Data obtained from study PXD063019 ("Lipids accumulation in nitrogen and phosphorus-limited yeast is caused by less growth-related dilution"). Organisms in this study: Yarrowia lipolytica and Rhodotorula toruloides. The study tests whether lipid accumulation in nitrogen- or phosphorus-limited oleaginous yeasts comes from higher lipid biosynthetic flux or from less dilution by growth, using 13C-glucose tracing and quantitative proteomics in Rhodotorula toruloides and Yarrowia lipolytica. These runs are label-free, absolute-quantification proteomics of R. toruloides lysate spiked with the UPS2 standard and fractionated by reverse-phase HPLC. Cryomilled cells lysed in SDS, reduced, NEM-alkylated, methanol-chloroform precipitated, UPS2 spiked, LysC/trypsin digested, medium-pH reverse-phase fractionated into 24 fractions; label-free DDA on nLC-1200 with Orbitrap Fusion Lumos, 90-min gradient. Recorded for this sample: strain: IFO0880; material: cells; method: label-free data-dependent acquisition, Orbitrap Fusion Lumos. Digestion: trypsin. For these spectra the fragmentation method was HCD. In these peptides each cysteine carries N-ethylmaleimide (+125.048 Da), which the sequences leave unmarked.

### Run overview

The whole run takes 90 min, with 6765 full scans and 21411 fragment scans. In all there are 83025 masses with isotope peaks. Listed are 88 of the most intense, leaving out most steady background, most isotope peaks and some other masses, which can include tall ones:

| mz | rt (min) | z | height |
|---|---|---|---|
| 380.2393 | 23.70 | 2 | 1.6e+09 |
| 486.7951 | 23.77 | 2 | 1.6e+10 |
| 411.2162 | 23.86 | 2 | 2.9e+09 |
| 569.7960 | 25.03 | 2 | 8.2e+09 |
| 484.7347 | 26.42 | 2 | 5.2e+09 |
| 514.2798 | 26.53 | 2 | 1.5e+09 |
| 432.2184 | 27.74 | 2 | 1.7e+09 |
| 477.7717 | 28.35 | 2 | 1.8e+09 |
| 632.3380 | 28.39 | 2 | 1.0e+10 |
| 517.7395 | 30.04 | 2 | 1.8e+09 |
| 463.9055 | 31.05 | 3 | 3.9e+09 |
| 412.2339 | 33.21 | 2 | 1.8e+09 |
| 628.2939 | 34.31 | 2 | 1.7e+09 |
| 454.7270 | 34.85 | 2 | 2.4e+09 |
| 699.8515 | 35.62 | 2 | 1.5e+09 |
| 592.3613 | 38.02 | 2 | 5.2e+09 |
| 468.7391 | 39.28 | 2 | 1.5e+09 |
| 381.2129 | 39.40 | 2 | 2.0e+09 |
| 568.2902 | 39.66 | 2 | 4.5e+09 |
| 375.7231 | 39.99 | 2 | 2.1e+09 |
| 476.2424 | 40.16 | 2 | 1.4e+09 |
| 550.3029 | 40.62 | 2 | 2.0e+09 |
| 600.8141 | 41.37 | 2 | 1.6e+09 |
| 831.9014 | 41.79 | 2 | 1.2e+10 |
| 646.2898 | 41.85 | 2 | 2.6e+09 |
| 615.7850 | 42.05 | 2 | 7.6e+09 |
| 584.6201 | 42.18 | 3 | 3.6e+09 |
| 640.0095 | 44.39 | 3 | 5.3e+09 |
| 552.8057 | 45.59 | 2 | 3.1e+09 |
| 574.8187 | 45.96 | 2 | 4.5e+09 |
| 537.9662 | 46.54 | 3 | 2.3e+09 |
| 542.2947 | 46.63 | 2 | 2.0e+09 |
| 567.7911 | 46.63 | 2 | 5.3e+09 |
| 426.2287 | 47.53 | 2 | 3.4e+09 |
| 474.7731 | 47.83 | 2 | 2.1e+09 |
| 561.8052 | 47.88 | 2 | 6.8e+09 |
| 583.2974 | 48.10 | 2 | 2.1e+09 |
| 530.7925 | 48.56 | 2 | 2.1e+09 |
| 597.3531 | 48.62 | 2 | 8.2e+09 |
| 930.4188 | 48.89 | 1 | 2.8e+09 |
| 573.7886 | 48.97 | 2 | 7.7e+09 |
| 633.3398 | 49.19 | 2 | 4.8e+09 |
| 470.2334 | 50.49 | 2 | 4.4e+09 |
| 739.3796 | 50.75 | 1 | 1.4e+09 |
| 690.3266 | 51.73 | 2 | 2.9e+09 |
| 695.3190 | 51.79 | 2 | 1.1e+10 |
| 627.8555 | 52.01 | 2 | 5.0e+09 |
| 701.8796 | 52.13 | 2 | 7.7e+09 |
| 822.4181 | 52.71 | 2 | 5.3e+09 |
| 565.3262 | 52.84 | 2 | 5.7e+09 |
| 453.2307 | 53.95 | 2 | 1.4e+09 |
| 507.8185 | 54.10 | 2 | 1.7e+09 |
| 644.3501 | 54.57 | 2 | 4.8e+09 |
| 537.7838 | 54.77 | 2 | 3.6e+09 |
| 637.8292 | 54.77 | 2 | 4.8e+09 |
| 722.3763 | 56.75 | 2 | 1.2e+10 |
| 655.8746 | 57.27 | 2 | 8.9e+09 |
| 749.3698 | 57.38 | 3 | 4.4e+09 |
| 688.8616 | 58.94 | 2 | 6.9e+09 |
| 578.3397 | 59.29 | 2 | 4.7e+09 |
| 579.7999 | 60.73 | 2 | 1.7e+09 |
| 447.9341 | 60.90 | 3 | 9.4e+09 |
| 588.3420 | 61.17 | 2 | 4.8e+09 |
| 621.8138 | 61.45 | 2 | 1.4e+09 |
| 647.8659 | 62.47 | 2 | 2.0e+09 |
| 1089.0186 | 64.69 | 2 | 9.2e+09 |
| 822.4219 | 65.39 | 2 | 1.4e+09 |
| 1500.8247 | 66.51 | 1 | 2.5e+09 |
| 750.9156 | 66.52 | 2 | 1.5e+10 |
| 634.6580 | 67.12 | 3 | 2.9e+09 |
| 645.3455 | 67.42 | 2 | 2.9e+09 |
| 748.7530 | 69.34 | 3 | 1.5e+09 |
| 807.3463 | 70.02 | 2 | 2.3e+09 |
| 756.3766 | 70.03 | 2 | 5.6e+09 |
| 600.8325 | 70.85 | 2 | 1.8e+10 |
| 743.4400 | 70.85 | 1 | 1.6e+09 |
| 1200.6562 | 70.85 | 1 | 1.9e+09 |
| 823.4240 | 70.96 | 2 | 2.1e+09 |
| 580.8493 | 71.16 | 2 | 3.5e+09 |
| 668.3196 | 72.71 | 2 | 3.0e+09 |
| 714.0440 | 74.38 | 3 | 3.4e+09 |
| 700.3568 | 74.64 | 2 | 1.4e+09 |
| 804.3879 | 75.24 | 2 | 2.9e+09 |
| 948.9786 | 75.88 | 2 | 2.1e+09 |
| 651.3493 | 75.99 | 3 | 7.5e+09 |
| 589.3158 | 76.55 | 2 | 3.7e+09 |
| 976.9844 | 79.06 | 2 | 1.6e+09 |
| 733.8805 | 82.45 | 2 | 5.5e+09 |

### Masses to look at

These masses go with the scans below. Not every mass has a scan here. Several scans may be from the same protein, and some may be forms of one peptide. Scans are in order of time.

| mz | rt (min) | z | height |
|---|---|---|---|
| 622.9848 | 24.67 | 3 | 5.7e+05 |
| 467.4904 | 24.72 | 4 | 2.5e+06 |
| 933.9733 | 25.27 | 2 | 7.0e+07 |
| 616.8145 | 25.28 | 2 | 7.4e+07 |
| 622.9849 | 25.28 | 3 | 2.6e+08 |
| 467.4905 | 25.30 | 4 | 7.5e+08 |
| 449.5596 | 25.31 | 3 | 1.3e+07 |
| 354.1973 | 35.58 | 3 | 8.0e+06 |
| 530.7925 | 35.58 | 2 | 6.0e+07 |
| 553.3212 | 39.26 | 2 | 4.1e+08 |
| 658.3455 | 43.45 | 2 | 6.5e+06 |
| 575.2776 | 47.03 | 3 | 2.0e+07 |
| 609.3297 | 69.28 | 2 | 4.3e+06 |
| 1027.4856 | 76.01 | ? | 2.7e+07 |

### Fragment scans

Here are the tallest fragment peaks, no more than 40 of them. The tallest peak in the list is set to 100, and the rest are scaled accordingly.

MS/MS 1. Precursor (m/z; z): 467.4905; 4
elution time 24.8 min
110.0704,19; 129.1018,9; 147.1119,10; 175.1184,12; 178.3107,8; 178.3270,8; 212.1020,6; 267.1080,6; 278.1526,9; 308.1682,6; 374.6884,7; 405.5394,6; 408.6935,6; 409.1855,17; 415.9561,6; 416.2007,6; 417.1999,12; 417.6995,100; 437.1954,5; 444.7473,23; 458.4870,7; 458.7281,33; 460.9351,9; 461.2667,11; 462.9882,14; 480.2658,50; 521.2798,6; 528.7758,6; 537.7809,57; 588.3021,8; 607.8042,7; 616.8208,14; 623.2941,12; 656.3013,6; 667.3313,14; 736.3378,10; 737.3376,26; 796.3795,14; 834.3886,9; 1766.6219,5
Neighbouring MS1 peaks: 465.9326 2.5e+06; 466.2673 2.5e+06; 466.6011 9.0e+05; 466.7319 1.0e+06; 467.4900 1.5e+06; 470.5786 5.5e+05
Fragment assignments: 175.1184 y1+ +R, 444.7473 y7++, 480.2658 y8++ +A, 537.7809 y9++ +D, 588.3021 y10++ +T, 616.8208 y11++ +G, 308.1682 b3+ +LGH, 521.2798 b6+ +AAA, 528.7758 y9-H2O++, 607.8042 y11-H2O++, 462.9882 prec-H2O++++, 110.0704 H immonium
Call: LGHAAANGTDADRETIVR (high, 90%)

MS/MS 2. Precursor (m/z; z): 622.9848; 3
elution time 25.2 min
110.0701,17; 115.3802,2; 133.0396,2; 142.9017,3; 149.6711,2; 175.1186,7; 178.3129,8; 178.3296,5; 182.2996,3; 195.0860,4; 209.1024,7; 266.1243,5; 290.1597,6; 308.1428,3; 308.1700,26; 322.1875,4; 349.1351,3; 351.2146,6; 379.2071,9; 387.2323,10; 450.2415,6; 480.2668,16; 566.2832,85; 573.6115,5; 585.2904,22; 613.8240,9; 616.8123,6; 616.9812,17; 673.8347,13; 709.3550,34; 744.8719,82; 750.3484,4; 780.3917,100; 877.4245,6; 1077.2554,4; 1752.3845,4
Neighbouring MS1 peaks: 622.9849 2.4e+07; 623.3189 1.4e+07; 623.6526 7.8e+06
The same neutral mass as scan 1, at another charge and at about the same time. Recurring here: that scan's b3+, y1+, y8++ and y11++.
Fragment assignments: 175.1186 y1+ +R, 387.2323 y6++, 480.2668 y8++ +AD, 616.8123 y11++ +GTD, 673.8347 y12++ +N, 709.3550 y13++ +A, 744.8719 y14++ +A, 780.3917 y15++ +A, 566.2832 y16+++ +H, 877.4245 y17++ +G, 585.2904 y17+++, 308.1700 b3+ +LGH, 379.2071 b4+ +A, 450.2415 b5+ +A, 290.1597 b3-H2O+, 351.2146 a4+, 616.9812 prec-H2O+++, 195.0860 int GH, 209.1024 int HA, 266.1243 int GHA, 110.0701 H immonium
Call: LGHAAANGTDADRETIVR (very high, 99%)

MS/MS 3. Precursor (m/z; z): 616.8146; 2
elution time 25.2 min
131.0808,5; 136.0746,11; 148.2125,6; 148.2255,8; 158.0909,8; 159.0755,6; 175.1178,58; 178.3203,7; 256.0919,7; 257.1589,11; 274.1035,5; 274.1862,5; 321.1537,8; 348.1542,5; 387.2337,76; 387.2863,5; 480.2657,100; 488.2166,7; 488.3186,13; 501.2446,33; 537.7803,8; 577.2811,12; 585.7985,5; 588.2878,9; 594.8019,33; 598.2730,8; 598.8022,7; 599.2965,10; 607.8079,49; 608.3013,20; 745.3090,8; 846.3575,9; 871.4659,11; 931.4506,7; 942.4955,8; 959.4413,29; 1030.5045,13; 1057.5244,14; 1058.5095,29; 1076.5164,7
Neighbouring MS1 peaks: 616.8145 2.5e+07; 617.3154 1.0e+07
Against scan 2, the neutral mass is about 634.32 Da lighter. The two peak together, so the shorter may have broken off the longer in the ion source. Recurring here: that scan's y1+, y6++ and y8++.
Fragment assignments: 175.1178 y1+ +R, 274.1862 y2+ +V, 488.3186 y4+ +TI, 387.2337 y6++ +RE, 480.2657 y8++ +AD, 537.7803 y9++ +D, 159.0755 b2+ +GT, 274.1035 b3+ +D, 745.3090 b7+, 846.3575 b8+ +T, 959.4413 b9+ +I, 1058.5095 b10+ +V, 158.0909 y1-NH3+, 257.1589 y2-NH3+, 871.4659 y7-NH3+, 942.4955 y8-NH3+, 1057.5244 y9-NH3+, 256.0919 b3-H2O+, 131.0808 a2+, 931.4506 a9+, 607.8079 prec-H2O++, 608.3013 prec-NH3++
Call: GTDADRETIVR (very high, 99%)

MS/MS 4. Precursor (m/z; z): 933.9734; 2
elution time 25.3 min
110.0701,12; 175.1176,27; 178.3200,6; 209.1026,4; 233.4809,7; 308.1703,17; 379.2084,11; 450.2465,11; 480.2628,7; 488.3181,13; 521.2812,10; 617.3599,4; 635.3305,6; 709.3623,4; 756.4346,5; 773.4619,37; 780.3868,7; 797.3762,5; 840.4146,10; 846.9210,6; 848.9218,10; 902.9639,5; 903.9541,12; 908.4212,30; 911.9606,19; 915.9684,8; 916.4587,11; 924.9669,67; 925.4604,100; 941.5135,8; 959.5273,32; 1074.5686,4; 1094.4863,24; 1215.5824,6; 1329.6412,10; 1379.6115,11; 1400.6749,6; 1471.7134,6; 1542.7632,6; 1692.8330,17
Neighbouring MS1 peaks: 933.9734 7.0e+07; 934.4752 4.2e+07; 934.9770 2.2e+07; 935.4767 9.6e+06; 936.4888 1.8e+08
The same neutral mass as scan 2, in a different charge state and at about the same time. Recurring here: scan 2's b3+, b4+, b5+, y1+, y13++ and y15++.
Fragment assignments: 175.1176 y1+ +R, 488.3181 y4+ +TIV, 617.3599 y5+ +E, 773.4619 y6+ +R, 959.5273 y8+ +AD, 1074.5686 y9+ +D, 709.3623 y13++, 780.3868 y15++ +AA, 848.9218 y16++ +H, 308.1703 b3+ +LGH, 379.2084 b4+ +A, 450.2465 b5+ +A, 521.2812 b6+ +A, 635.3305 b7+ +N, 908.4212 b10+ +GTD, 1094.4863 b12+ +AD, 1379.6115 b14+ +RE, 797.3762 b16++ +TI, 1692.8330 b17+ +V, 846.9210 b17++, 756.4346 y6-NH3+, 941.5135 y8-H2O+, 1215.5824 y11-NH3+, 1329.6412 y12-NH3+, 1400.6749 y13-NH3+, 1471.7134 y14-NH3+, 1542.7632 y15-NH3+, 840.4146 y16-NH3++, 924.9669 prec-H2O++, 925.4604 prec-NH3++, 209.1026 int HA, 110.0701 H immonium
Call: LGHAAANGTDADRETIVR (very high, 99%)

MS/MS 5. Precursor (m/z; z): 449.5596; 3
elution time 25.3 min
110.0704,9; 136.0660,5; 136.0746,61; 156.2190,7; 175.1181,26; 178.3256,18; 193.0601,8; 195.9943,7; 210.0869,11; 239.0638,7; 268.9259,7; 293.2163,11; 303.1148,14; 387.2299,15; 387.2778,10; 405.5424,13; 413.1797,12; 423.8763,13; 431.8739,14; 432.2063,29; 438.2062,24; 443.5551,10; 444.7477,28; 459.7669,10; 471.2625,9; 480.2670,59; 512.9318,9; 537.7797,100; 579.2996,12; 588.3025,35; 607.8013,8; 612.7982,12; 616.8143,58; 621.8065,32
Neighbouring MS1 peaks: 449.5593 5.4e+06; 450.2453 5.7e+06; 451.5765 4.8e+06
Compared with scan 3, this peptide measures about 114.04 Da heavier. The two peak together, so the shorter may have broken off the longer in the ion source. Recurring here: that scan's y1+, y6++, y8++ and y9++.
Fragment assignments: 175.1181 y1+ +R, 387.2299 y6++, 444.7477 y7++ +D, 480.2670 y8++ +A, 537.7797 y9++ +D, 588.3025 y10++ +T, 616.8143 y11++ +G, 471.2625 y8-H2O++, 579.2996 y10-H2O++, 443.5551 prec-H2O+++
Call: NGTDADRETIVR (very high, 99%)

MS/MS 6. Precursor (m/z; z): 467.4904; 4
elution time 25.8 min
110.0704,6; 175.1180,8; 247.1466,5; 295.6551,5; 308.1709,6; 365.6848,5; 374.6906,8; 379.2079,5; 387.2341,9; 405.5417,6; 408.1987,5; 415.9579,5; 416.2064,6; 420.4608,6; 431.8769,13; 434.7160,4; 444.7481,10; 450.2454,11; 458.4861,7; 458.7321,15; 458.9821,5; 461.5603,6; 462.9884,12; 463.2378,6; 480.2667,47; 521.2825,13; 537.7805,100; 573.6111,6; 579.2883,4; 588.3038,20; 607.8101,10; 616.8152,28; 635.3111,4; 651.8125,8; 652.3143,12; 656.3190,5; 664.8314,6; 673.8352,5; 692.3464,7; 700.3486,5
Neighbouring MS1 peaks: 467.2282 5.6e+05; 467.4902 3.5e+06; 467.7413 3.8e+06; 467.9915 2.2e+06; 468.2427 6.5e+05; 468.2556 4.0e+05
Same neutral mass as scan 2, at another charge. Shared peaks include that scan's b3+, b4+, b5+, y1+, y6++, y8++, y11++ and y12++.
Fragment assignments: 175.1180 y1+ +R, 387.2341 y6++, 444.7481 y7++ +D, 480.2667 y8++ +A, 537.7805 y9++ +D, 588.3038 y10++ +T, 616.8152 y11++ +G, 673.8352 y12++ +N, 308.1709 b3+ +LGH, 379.2079 b4+ +A, 450.2454 b5+ +A, 521.2825 b6+ +A, 692.3464 b8+ +NG, 607.8101 y11-H2O++, 664.8314 y12-H2O++, 700.3486 y13-H2O++, 462.9884 prec-H2O++++, 463.2378 prec-NH3++++, 110.0704 H immonium
Call: LGHAAANGTDADRETIVR (very high, 99%)

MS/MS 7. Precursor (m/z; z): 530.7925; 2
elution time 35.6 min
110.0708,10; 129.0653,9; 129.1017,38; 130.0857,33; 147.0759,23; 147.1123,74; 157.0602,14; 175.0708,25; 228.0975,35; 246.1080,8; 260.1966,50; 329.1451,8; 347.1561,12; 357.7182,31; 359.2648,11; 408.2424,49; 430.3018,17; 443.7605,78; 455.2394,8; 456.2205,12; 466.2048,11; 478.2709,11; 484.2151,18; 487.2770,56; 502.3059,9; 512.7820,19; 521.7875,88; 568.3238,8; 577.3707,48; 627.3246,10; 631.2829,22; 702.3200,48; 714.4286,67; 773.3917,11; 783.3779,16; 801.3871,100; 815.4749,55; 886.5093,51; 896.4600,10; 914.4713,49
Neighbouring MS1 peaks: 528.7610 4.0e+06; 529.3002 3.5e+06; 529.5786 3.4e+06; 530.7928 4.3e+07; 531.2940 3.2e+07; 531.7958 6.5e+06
Fragment assignments: 147.1123 y1+ +K, 260.1966 y2+ +L, 359.2648 y3+ +V, 430.3018 y4+ +A, 577.3707 y5+ +F, 714.4286 y6+ +H, 357.7182 y6++, 815.4749 y7+ +T, 408.2424 y7++, 886.5093 y8+ +A, 443.7605 y8++, 487.2770 y9++ +S, 175.0708 b2+ +SS, 246.1080 b3+ +A, 347.1561 b4+ +T, 484.2151 b5+ +H, 631.2829 b6+ +F, 702.3200 b7+ +A, 801.3871 b8+ +V, 914.4713 b9+ +L, 129.1017 y1-H2O+, 130.0857 y1-NH3+, 478.2709 y9-H2O++, 157.0602 b2-H2O+, 228.0975 b3-H2O+, 329.1451 b4-H2O+, 466.2048 b5-H2O+, 783.3779 b8-H2O+, 896.4600 b9-H2O+, 147.0759 a2+, 456.2205 a5+, 773.3917 a8+, 521.7875 prec-H2O++, 455.2394 int HFAV, 110.0708 H immonium
Call: SSATHFAVLK (very high, 99%)

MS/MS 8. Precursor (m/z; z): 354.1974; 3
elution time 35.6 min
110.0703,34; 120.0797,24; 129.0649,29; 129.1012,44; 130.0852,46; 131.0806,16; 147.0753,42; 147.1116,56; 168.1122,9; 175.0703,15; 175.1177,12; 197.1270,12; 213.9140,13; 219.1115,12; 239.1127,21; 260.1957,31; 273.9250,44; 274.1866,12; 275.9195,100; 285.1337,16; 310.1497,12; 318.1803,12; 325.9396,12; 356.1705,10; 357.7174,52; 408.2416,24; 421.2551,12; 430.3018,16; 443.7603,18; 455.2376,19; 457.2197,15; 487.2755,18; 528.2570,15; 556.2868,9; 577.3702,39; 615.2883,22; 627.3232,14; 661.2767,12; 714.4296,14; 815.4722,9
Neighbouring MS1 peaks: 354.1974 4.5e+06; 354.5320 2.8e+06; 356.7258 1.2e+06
Same neutral mass as scan 7, in a different charge state and at about the same time. Shared peaks include scan 7's y4+, y5+, y6+, y6++, y7+, y7++, y8++ and y9++.
Fragment assignments: 147.1116 y1+ +K, 260.1957 y2+ +L, 430.3018 y4+ +AV, 577.3702 y5+ +F, 714.4296 y6+ +H, 357.7174 y6++, 815.4722 y7+ +T, 408.2416 y7++, 443.7603 y8++ +A, 487.2755 y9++ +S, 175.0703 b2+ +SS, 129.1012 y1-H2O+, 130.0852 y1-NH3+, 147.0753 a2+, 219.1115 int FA, 239.1127 int TH, 285.1337 int HF, 310.1497 int ATH, 318.1803 int FAV, 356.1705 int HFA, 455.2376 int HFAV, 457.2197 int ATHF, 110.0703 H immonium, 120.0797 F immonium
Call: SSATHFAVLK (very high, 99%)

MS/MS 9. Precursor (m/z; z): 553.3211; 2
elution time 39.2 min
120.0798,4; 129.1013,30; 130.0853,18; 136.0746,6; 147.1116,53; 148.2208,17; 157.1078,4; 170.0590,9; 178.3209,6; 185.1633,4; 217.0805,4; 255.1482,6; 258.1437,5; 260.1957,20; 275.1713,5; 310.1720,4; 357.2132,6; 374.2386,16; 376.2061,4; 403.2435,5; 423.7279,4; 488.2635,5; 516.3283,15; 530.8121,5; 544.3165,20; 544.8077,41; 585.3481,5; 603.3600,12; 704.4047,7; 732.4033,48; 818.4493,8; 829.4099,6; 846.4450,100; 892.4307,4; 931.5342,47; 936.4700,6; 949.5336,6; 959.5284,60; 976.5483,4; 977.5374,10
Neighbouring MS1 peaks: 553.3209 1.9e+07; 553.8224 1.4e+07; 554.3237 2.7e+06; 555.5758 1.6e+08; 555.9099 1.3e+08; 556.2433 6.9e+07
Fragment assignments: 147.1116 y1+ +K, 260.1957 y2+ +L, 374.2386 y3+ +N, 949.5336 y8+, 403.2435 b3+ +RVF, 516.3283 b4+ +L, 603.3600 b5+ +S, 732.4033 b6+ +E, 846.4450 b7+ +N, 423.7279 b7++, 959.5284 b8+ +L, 129.1013 y1-H2O+, 130.0853 y1-NH3+, 357.2132 y3-NH3+, 585.3481 b5-H2O+, 704.4047 a6+, 818.4493 a7+, 931.5342 a8+, 544.3165 prec-H2O++, 544.8077 prec-NH3++, 217.0805 int SE, 120.0798 F immonium
Call: RVFLSENLK (very high, 99%)

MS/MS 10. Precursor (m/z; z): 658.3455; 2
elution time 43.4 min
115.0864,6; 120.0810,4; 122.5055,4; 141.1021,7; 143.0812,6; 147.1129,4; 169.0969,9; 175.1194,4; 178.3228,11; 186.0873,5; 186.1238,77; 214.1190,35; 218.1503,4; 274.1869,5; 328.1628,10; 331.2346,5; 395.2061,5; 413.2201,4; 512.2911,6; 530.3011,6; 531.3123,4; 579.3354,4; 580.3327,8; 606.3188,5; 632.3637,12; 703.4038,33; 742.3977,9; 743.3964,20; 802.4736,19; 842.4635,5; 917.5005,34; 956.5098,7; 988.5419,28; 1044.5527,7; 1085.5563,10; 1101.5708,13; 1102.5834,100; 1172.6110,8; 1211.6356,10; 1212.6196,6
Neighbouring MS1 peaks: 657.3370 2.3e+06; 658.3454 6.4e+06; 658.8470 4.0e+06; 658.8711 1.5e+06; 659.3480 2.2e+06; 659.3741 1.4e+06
Fragment assignments: 147.1129 y1+ +K, 218.1503 y2+ +A, 331.2346 y3+ +L, 531.3123 y5+ +AE, 632.3637 y6+ +T, 703.4038 y7+ +A, 802.4736 y8+ +V, 917.5005 y9+ +D, 988.5419 y10+ +A, 1102.5834 y11+ +N, 214.1190 b2+ +NV, 328.1628 b3+ +N, 1085.5563 y11-NH3+, 186.1238 a2+, 186.0873 int NA
Call: NVNADVATAELAK (very high, 99%)

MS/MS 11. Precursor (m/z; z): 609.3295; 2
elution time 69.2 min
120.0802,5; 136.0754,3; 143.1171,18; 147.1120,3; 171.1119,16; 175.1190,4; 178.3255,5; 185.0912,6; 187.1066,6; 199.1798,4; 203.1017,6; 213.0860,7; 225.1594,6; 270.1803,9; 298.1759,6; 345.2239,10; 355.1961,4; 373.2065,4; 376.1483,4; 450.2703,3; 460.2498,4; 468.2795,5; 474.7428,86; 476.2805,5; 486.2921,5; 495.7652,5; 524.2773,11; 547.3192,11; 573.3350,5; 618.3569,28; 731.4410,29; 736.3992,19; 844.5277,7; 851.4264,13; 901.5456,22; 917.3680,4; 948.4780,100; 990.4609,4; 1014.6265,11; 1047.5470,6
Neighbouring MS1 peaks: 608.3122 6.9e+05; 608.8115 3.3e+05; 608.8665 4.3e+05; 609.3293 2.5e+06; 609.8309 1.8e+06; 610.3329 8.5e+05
Fragment assignments: 175.1190 y1+ +R, 345.2239 y3+ +GI, 460.2498 y4+ +D, 573.3350 y5+ +I, 736.3992 y6+ +Y, 851.4264 y7+ +D, 948.4780 y8+ +P, 474.7428 y8++, 1047.5470 y9+ +V, 524.2773 y9++, 171.1119 b2+ +GI, 270.1803 b3+ +V, 143.1171 a2+, 185.0912 int PD-CO, 213.0860 int PD, 376.1483 int PDY, 136.0754 Y immonium
Call: GIVPDYIDGIR (very high, 99%)

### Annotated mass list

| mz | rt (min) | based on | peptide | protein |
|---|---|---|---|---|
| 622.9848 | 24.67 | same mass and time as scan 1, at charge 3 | LGHAAANGTDADRETIVR | acetylglutamate kinase (A0A0K3CIA0) |
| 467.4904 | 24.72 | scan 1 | LGHAAANGTDADRETIVR | acetylglutamate kinase (A0A0K3CIA0) |
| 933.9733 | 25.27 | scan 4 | LGHAAANGTDADRETIVR | acetylglutamate kinase (A0A0K3CIA0) |
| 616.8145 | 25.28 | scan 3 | GTDADRETIVR | acetylglutamate kinase (A0A0K3CIA0) |
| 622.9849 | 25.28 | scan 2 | LGHAAANGTDADRETIVR | acetylglutamate kinase (A0A0K3CIA0) |
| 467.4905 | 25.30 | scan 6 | LGHAAANGTDADRETIVR | acetylglutamate kinase (A0A0K3CIA0) |
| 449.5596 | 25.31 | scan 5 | NGTDADRETIVR | acetylglutamate kinase (A0A0K3CIA0) |
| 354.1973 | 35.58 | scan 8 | SSATHFAVLK | acetylglutamate kinase (A0A0K3CIA0) |
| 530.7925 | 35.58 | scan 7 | SSATHFAVLK | acetylglutamate kinase (A0A0K3CIA0) |
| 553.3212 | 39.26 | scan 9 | RVFLSENLK | acetylglutamate kinase (A0A0K3CIA0) |
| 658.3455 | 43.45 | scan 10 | NVNADVATAELAK | acetylglutamate kinase (A0A0K3CIA0) |
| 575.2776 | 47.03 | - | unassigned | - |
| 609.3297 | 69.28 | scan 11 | GIVPDYIDGIR | acetylglutamate kinase (A0A0K3CIA0) |
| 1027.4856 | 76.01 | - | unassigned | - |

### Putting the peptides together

- Scans 1, 2, 3, 4, 5, 6, 7, 8, 9, 10 and 11: 7 peptides of acetylglutamate kinase (FGENESH: predicted gene_10.67, A0A0K3CIA0). These scans cover residues 65-82, 101-110, 155-165, 177-185 and 254-266 of its 909 residues.